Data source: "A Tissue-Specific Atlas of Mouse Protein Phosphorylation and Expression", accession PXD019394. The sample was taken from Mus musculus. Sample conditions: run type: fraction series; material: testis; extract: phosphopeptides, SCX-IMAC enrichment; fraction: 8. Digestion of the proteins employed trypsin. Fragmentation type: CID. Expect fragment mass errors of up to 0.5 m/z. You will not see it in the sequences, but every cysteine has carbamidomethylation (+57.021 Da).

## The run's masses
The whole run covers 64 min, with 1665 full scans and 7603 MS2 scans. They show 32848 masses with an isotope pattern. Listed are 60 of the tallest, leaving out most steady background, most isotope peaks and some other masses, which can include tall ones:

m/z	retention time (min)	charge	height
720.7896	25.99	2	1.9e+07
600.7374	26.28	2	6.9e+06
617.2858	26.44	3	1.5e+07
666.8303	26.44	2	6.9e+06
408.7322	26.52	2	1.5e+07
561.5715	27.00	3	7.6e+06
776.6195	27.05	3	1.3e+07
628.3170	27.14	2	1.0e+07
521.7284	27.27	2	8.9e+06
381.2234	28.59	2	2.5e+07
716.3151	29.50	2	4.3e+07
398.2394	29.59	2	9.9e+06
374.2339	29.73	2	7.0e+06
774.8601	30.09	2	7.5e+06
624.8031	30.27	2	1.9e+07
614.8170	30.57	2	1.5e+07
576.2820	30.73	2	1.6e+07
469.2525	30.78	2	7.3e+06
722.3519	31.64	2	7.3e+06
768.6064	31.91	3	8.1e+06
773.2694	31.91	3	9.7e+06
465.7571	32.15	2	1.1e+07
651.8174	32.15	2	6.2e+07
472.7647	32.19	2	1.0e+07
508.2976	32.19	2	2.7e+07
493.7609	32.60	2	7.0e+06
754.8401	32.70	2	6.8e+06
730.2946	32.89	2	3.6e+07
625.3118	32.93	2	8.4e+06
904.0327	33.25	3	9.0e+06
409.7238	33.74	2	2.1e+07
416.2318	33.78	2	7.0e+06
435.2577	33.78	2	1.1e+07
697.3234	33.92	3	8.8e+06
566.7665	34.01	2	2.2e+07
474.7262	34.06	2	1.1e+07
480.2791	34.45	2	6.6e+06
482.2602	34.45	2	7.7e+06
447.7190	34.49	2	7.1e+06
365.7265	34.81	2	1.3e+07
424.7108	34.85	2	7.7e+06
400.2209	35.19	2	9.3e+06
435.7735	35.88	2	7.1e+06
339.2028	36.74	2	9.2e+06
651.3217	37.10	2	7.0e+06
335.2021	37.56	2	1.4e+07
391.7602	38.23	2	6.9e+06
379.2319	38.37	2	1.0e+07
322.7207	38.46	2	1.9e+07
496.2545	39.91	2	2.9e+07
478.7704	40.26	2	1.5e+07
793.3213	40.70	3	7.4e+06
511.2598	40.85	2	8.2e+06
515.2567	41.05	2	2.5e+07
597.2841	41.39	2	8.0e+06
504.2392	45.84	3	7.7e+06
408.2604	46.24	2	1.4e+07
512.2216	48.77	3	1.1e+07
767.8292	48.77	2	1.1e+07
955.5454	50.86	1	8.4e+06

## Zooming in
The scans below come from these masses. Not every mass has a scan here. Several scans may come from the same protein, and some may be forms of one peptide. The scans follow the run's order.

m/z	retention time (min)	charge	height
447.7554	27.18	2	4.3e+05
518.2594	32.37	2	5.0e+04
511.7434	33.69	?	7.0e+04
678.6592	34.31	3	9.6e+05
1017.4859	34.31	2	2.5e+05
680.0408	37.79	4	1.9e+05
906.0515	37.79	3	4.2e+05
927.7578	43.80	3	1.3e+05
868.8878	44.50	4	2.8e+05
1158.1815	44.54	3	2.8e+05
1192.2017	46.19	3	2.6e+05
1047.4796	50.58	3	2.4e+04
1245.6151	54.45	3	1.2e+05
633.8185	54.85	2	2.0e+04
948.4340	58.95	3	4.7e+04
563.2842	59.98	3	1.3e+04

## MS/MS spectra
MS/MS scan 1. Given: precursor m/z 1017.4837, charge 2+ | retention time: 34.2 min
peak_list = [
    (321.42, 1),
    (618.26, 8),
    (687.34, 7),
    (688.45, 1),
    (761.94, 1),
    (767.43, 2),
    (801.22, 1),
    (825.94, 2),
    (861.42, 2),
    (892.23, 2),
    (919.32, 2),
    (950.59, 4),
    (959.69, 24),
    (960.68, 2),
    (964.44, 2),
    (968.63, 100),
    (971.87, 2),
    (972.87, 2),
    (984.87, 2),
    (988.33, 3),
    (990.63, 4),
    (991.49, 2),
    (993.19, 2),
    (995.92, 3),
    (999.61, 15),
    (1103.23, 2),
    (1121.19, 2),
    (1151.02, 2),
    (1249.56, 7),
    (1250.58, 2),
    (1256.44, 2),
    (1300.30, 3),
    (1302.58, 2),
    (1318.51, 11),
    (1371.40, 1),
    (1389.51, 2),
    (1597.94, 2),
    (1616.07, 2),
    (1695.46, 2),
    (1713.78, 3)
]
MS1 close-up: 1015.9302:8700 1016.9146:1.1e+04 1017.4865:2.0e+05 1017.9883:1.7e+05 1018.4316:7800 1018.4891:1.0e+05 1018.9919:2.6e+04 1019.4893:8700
Sequence: TLLSETSSQSSKS[Phospho]PSLSSK
Est. probability: 85%
From: Ubiquitin carboxyl-terminal hydrolase 24 (Usp24, B1AY13)
Fragment ions:
ion	m/z
y6	618.26
y7-98	687.34
y7-98 iso1	688.45
a9	919.32
precursor-98^2+	968.63
b12	1249.56
b12 iso1	1250.58
b13-98	1318.51
b16	1713.78

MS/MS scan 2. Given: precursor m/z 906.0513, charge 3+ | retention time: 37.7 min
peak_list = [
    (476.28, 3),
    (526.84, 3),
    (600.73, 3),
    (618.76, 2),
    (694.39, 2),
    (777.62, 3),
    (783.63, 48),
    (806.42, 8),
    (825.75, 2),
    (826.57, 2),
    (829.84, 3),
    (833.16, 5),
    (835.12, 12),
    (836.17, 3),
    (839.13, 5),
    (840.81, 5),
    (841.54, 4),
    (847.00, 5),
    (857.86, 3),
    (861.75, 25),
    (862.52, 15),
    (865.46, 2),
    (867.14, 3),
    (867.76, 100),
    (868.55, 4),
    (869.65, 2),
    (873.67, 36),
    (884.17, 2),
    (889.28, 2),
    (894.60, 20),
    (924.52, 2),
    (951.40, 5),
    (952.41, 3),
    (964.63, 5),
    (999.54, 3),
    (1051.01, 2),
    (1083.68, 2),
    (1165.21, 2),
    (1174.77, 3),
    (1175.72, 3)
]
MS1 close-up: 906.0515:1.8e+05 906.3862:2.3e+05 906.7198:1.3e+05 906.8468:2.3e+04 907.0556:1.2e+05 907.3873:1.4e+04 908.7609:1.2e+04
Sequence: NSS[Phospho]PRS[Phospho]PTNSSEIFTPAHEENVR
Est. probability: 50%
Close rivals: NS[Phospho]SPRS[Phospho]PTNSSEIFTPAHEENVR - 15%; NS[Phospho]S[Phospho]PRSPTNSSEIFTPAHEENVR - 10%
The site of the modification is ambiguous.
From: Mapk-regulated corepressor-interacting protein 1 (Mcrip1, Q3UGS4), if the peptide is right
Fragment ions, taking the likeliest candidate:
ion	m/z
y8^2+	476.28
y9^2+	526.84
y21-98^3+	806.42
precursor-98^3+	873.67
b8-98	889.28
y8	951.40
y8 iso1	952.41
y17^2+	964.63
y20^2+	1174.77

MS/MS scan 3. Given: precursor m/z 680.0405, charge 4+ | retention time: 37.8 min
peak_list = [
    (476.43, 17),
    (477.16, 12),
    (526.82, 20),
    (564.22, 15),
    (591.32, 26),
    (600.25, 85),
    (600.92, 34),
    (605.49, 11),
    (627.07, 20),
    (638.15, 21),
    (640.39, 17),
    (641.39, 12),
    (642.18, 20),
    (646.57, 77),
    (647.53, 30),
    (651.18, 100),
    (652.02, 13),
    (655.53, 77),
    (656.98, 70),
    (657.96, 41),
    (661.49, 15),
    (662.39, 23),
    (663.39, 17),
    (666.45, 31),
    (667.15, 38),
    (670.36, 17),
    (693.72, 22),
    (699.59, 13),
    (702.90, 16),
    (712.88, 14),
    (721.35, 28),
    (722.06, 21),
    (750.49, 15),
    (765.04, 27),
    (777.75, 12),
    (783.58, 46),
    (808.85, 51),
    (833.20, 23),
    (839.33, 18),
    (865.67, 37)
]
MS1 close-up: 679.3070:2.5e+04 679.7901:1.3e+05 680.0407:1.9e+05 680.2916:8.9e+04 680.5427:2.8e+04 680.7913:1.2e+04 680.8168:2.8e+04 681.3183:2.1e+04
Sequence: NSS[Phospho]PRS[Phospho]PTNSSEIFTPAHEENVR at M+1
Est. probability: 50%
Close rivals: NS[Phospho]SPRS[Phospho]PTNSSEIFTPAHEENVR at M+1 - 15%; NS[Phospho]S[Phospho]PRSPTNSSEIFTPAHEENVR at M+1 - 10%
The site of the modification is ambiguous.
From: Mapk-regulated corepressor-interacting protein 1 (Mcrip1, Q3UGS4), if the peptide is right
Fragment ions, taking the likeliest candidate:
ion	m/z
y8^2+	476.43
b11^2+	638.15
precursor-98^4+	655.53
y11^2+	656.98
b12^2+	702.90
y12^2+	721.35
y13^2+	765.04
y6 or y20^3+	783.58
y14^2+	808.85
y15^2+	865.67

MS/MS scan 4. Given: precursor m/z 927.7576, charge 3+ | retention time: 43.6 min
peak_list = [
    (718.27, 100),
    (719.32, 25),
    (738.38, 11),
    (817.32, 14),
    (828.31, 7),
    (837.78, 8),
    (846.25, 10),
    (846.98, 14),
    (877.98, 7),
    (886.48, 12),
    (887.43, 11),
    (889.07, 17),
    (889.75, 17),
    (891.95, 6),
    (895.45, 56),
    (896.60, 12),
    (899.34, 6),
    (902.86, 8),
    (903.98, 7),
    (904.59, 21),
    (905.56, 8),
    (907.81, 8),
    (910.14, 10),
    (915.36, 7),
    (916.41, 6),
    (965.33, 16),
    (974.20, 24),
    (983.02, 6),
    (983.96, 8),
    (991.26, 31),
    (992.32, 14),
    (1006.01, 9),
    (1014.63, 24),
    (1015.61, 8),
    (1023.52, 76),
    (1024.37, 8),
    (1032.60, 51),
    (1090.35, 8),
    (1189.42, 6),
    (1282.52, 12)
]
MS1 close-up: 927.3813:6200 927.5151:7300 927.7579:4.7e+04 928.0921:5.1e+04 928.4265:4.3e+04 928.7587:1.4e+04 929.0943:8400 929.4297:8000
Sequence: PKPGSNCS[Phospho]PAQSALSEVSSVPTNGMAK
Est. probability: 45%
Close rivals: PKPGSNCSPAQS[Phospho]ALSEVSSVPTNGMAK - 20%; PKPGS[Phospho]NCSPAQSALSEVSSVPTNGMAK - 10%; PKPGSNCSPAQSALS[Phospho]EVSSVPTNGMAK - 10%
The site of the modification is ambiguous.
From: Ubiquitin-like modifier-activating enzyme 1 (Uba1, Q02053)
Fragment ions, taking the likeliest candidate:
ion	m/z
y7	718.27
y7 iso1	719.32
b14^2+	738.38
y8	817.32
b16^2+	846.25
y18^2+	889.07
precursor-98^3+	895.45
y9	904.59
y9 iso1	905.56
b19^2+	983.02
b20-98^2+	983.96
y10	991.26
y10 iso1	992.32
b20-18^2+	1023.52
b20^2+	1032.60
y11	1090.35
b25^2+	1282.52

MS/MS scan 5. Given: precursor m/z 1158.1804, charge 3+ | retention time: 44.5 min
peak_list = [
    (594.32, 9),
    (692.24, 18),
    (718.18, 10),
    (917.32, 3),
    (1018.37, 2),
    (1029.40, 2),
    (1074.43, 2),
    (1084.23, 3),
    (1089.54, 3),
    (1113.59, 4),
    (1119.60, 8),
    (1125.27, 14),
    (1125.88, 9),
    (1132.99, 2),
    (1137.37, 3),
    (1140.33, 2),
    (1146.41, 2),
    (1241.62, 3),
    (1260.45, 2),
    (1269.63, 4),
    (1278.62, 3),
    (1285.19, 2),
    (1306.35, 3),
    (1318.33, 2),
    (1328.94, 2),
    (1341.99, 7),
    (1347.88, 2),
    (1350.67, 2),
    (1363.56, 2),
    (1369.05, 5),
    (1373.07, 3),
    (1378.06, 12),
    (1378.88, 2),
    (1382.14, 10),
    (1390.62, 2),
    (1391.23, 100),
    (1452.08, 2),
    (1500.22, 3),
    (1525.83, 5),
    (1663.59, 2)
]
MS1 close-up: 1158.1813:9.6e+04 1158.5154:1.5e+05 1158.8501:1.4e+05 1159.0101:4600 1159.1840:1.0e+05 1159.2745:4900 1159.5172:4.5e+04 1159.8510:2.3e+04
Sequence: RVS[Phospho]GPDPKPGSNCS[Phospho]PAQSALSEVSSVPTNGMAK
Est. probability: 50%
Close rivals: RVS[Phospho]GPDPKPGSNCSPAQS[Phospho]ALSEVSSVPTNGMAK - 15%; RVS[Phospho]GPDPKPGS[Phospho]NCSPAQSALSEVSSVPTNGMAK - 10%; RVS[Phospho]GPDPKPGSNCSPAQSALS[Phospho]EVSSVPTNGMAK - 5%
The site of the modification is ambiguous.
From: Ubiquitin-like modifier-activating enzyme 1 (Uba1, Q02053)
Fragment ions, taking the likeliest candidate:
ion	m/z
b6-98	594.32
b6	692.24
y7	718.18
b8	917.32
b19-18^2+	1018.37
precursor-98^3+	1125.27
b23^2+	1241.62
y25-18^2+	1269.63
y25^2+	1278.62
b24^2+	1285.19
y13	1306.35
y27-98^2+	1341.99
b26-18^2+	1369.05
b26^2+	1378.06
y27-18^2+	1382.14
y27^2+	1391.23
b32^2+	1663.59

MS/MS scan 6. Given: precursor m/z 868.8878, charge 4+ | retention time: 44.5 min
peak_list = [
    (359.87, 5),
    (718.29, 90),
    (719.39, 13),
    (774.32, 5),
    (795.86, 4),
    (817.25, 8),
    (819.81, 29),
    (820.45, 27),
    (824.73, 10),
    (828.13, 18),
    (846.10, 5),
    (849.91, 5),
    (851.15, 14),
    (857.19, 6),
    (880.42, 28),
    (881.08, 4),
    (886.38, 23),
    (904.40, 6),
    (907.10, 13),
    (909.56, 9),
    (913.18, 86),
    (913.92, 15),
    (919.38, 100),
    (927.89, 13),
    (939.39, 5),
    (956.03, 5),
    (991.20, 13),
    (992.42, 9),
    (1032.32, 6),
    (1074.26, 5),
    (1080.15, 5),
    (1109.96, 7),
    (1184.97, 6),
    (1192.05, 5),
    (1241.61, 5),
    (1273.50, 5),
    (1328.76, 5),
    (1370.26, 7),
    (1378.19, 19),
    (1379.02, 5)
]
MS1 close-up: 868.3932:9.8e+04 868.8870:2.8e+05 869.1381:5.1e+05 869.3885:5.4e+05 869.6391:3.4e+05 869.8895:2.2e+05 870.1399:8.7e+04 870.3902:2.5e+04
Sequence: RVSGPDPKPGSNCS[Phospho]PAQS[Phospho]ALSEVSSVPTNGMAK
Est. probability: 15%
Close rivals: RVS[Phospho]GPDPKPGSNCS[Phospho]PAQSALSEVSSVPTNGMAK - 15%; RVSGPDPKPGSNCS[Phospho]PAQSALS[Phospho]EVSSVPTNGMAK - 15%; RVSGPDPKPGS[Phospho]NCS[Phospho]PAQSALSEVSSVPTNGMAK - 5%
The site of the modification is ambiguous.
From: Ubiquitin-like modifier-activating enzyme 1 (Uba1, Q02053), if the peptide is right
Fragment ions, taking the likeliest candidate:
ion	m/z
y7^2+	359.87
y7	718.29
y7 iso1	719.39
b16-98^2+	795.86
y8	817.25
y16-18^2+ or b8-17	820.45
b23^3+	828.13
y9	904.40
b26-18^3+	913.18
b26^3+	919.38
y10 or b10	991.20
b22^2+	1192.05
b26^2+	1378.19

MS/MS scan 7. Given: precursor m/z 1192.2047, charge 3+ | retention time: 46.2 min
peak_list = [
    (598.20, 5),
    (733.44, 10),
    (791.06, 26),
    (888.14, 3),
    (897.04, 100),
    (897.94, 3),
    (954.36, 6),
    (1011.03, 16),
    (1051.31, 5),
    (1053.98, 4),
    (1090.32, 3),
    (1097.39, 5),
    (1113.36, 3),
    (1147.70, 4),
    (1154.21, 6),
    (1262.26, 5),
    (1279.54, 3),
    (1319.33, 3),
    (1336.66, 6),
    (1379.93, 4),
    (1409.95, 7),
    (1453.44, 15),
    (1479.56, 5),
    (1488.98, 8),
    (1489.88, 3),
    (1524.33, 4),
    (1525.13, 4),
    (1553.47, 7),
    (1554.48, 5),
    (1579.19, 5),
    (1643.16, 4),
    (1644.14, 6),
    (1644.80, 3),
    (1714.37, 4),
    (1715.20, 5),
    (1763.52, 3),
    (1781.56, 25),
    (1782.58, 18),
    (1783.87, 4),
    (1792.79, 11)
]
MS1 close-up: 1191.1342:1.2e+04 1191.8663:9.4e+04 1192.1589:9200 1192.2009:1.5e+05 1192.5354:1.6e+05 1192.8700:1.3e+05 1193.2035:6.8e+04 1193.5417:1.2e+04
Sequence: [Carbamyl]-AGVEQAASFGGHLNGDLDPDDREEGTSSTAEEAAK
Est. probability: 80%
From: Methionine aminopeptidase 2 (Metap2, O08663), if the peptide is right
Fragment ions:
ion	m/z
y17^3+	598.20
y14^2+	733.44
y15^2+	791.06
y17^2+	897.04
y18^2+	954.36
y19^2+	1011.03
y11	1051.31
b24^2+	1262.26
y28^2+	1453.44
y30^2+	1524.33
y17	1792.79

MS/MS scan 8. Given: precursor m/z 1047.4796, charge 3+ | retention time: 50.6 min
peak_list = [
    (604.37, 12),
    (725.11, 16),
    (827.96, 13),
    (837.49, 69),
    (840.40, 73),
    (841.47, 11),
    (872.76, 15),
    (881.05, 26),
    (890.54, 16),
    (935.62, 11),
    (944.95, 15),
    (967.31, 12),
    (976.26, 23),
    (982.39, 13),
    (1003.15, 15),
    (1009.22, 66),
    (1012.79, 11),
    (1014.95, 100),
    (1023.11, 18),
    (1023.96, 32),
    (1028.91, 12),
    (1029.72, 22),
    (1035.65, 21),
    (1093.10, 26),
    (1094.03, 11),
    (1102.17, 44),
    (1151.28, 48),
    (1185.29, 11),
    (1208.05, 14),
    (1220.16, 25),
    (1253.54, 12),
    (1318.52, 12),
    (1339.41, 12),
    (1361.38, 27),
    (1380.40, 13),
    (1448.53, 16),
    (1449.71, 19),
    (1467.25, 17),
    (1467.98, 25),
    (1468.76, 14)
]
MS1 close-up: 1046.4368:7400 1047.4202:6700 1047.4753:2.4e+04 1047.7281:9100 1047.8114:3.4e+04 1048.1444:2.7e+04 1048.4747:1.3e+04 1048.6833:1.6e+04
Sequence: KPSLVSDLPWEGASPQSPSFSGSEDSGS[Phospho]PK
Est. probability: 50%
Close rivals: KPSLVSDLPWEGASPQSPSFSGS[Phospho]EDSGSPK - 10%; KPSLVSDLPWEGASPQSPSFS[Phospho]GSEDSGSPK - 10%; KPSLVSDLPWEGASPQSPSFSGSEDS[Phospho]GSPK - 10%
The site of the modification is ambiguous.
From: Beta-2-syntrophin (Sntb2, Q61235)
Fragment ions, taking the likeliest candidate:
ion	m/z
y16^2+	837.49
b8	840.40
b8 iso1	841.47
y17^2+	881.05
b17^2+	890.54
y19^2+	944.95
b19^2+	982.39
y20^2+	1009.22
precursor-98^3+	1014.95
y21^2+ or y22-98^2+	1102.17
y22^2+	1151.28
y13	1361.38
y14	1448.53

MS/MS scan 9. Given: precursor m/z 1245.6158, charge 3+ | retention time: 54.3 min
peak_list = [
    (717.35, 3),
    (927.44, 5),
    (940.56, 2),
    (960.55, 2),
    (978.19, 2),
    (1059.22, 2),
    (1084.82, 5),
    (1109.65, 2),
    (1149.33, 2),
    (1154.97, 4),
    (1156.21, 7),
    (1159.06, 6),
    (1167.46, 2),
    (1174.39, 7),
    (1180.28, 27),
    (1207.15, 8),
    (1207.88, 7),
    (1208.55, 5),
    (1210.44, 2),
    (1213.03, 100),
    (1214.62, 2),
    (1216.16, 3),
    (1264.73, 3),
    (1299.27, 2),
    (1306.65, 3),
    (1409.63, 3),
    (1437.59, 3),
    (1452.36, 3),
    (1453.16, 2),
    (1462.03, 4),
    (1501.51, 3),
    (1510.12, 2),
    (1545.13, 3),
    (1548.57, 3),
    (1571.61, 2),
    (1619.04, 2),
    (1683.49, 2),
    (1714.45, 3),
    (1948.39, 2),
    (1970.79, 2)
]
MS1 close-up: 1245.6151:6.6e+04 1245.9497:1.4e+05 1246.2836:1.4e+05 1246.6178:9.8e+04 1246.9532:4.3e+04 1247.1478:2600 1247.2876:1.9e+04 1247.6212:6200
Sequence: SSSSLLASPSHIAAKEPT[Phospho]PSIASDIS[Phospho]LPIATQELR
Est. probability: 30%
Close rivals: SSSSLLASPSHIAAKEPTPSIAS[Phospho]DIS[Phospho]LPIATQELR - 20%; SSSSLLASPSHIAAKEPTPS[Phospho]IASDIS[Phospho]LPIATQELR - 20%
The site of the modification is ambiguous.
From: Extended synaptotagmin-2 (Esyt2, Q3TZZ7), if the peptide is right
Fragment ions, taking the likeliest candidate:
ion	m/z
y6	717.35
y8	927.44
y19^2+	1084.82
y10-98	1109.65
b24-98^2+	1159.06
b12	1167.46
b24^2+	1207.88
precursor-98^3+	1213.03
b25^2+	1264.73
b26-98^2+	1299.27
b15	1437.59

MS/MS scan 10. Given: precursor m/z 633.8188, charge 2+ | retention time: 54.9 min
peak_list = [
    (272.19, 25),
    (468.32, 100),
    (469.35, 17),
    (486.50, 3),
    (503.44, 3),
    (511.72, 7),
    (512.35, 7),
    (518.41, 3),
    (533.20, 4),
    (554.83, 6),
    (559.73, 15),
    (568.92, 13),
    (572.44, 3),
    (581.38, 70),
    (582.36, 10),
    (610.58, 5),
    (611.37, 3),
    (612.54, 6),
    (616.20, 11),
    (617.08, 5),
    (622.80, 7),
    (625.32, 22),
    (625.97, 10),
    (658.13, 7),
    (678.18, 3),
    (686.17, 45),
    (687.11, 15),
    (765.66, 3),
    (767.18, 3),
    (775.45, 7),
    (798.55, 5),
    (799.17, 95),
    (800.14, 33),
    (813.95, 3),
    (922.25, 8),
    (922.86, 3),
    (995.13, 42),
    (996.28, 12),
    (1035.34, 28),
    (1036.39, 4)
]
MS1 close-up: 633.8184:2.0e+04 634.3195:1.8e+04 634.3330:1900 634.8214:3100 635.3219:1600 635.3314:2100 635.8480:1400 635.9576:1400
Sequence: [Gln->pyro-Glu]-QELNLPSETPR
Est. probability: 85%
From: Chitotriosidase-1 (Chit1, Q9D7Q1)
Fragment ions:
ion	m/z
y2	272.19
b4	468.32
b4 iso1	469.35
b5	581.38
b5 iso1	582.36
b6	678.18
y6	686.17
y6 iso1	687.11
y7	799.17
y7 iso1	800.14
b9	995.13
b9 iso1	996.28

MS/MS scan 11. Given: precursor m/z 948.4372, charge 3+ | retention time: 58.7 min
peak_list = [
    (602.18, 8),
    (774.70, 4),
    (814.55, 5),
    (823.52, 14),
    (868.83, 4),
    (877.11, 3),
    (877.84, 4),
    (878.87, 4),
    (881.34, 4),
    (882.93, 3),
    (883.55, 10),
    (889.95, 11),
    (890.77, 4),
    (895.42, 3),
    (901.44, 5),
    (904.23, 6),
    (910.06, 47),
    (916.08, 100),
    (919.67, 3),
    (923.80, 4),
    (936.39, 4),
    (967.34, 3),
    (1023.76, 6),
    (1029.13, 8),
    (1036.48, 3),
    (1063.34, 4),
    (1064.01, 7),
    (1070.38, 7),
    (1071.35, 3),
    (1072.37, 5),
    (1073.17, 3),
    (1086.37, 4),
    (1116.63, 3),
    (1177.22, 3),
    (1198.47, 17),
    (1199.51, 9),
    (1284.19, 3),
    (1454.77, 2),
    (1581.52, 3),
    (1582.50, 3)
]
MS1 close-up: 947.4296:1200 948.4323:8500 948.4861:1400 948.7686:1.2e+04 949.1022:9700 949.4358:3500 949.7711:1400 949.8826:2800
Sequence: [Gln->pyro-Glu]-QTELFAHFIQPSAQKS[Phospho]PTS[Phospho]PLNMK
Est. probability: 60%
Close rivals: [Gln->pyro-Glu]-QTELFAHFIQPS[Phospho]AQKSPTS[Phospho]PLNMK - 15%; [Gln->pyro-Glu]-QTELFAHFIQPSAQKS[Phospho]PT[Phospho]SPLNMK - 10%
The site of the modification is ambiguous.
From: SWI/SNF-related matrix-associated actin-dependent regulator of chromatin subfamily A member 1 (Smarca1, Q6PGB8)
Fragment ions, taking the likeliest candidate:
ion	m/z
y5 or b5	602.18
y14^2+	823.52
b16-98^2+	889.95
precursor-98^3+	916.08
y8	967.34
b18-18^2+	1029.13
y9-98	1036.48
b9	1070.38
b9 iso1	1071.35
b10	1198.47
b10 iso1	1199.51
b14	1581.52
b14 iso1	1582.50

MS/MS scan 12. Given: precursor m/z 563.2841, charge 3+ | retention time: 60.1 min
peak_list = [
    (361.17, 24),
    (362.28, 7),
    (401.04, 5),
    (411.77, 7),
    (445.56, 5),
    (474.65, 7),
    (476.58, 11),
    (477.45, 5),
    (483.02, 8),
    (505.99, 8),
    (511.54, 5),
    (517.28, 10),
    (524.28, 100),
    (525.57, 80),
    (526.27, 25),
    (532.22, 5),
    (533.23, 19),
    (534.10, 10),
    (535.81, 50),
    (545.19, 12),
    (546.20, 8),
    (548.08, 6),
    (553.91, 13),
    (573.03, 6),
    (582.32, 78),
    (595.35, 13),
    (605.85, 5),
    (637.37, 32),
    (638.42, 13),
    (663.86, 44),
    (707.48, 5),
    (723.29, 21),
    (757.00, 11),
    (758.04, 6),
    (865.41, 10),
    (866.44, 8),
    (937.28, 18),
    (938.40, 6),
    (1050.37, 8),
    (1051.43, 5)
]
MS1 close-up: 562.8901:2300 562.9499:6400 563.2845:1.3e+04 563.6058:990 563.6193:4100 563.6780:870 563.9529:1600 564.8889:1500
Sequence: RGS[Phospho]GSVVVDLLYWR at M+1
Est. probability: 50%
Close rivals: RGSGS[Phospho]VVVDLLYWR at M+1 - 45%
The site of the modification is ambiguous.
From: Isoform B of Reticulon-4 (Rtn4, Q99P72-5)
Fragment ions, taking the likeliest candidate:
ion	m/z
y2	361.17
b8^2+	411.77
y7^2+	483.02
y3	524.28
b10^2+	525.57
y8^2+	532.22
b11-98^2+	533.23
b11^2+ or y9^2+	582.32
y4	637.37
y4 iso1	638.42
b12^2+	663.86
b7	723.29
b13^2+ or y13-18^2+	757.00
y6	865.41
b9	937.28
b9 iso1	938.40
b10	1050.37
b10 iso1	1051.43

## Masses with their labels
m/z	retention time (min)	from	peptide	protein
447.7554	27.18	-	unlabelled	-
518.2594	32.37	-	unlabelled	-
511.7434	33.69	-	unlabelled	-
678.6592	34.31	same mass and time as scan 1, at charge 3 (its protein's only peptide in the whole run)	TLLSETSSQSSKS[Phospho]PSLSSK	Usp24 (rests on one peptide)
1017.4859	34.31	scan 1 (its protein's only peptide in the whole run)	TLLSETSSQSSKS[Phospho]PSLSSK	Usp24 (rests on one peptide)
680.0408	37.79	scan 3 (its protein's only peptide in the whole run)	NSS[Phospho]PRS[Phospho]PTNSSEIFTPAHEENVR at M+1 (uncertain)	Mcrip1, if the peptide is right (rests on one peptide)
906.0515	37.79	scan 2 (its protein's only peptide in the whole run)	NSS[Phospho]PRS[Phospho]PTNSSEIFTPAHEENVR (uncertain)	Mcrip1, if the peptide is right (rests on one peptide)
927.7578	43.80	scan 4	PKPGSNCS[Phospho]PAQSALSEVSSVPTNGMAK (site uncertain)	Uba1
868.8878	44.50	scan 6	RVSGPDPKPGSNCS[Phospho]PAQS[Phospho]ALSEVSSVPTNGMAK (only a guess)	Uba1, if the peptide is right
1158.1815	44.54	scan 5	RVS[Phospho]GPDPKPGSNCS[Phospho]PAQSALSEVSSVPTNGMAK (site uncertain)	Uba1
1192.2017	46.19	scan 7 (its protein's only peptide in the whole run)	[Carbamyl]-AGVEQAASFGGHLNGDLDPDDREEGTSSTAEEAAK (uncertain)	Metap2, if the peptide is right (rests on one peptide)
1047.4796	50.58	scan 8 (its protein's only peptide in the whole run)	KPSLVSDLPWEGASPQSPSFSGSEDSGS[Phospho]PK (site uncertain)	Sntb2 (rests on one peptide)
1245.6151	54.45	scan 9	SSSSLLASPSHIAAKEPT[Phospho]PSIASDIS[Phospho]LPIATQELR (only a guess)	Esyt2, if the peptide is right
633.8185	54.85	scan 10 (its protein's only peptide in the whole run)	[Gln->pyro-Glu]-QELNLPSETPR	Chit1 (rests on one peptide)
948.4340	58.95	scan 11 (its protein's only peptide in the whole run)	[Gln->pyro-Glu]-QTELFAHFIQPSAQKS[Phospho]PTS[Phospho]PLNMK (site uncertain)	Smarca1 (rests on one peptide)
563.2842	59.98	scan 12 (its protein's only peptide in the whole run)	RGS[Phospho]GSVVVDLLYWR at M+1 (site uncertain)	Rtn4 (rests on one peptide)

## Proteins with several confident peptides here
- Scans 4 and 5: 2 peptides of Ubiquitin-like modifier-activating enzyme 1 (Uba1, Q02053). These scans cover residues 11-43 of its 1058 residues. Scan 6 may belong here too.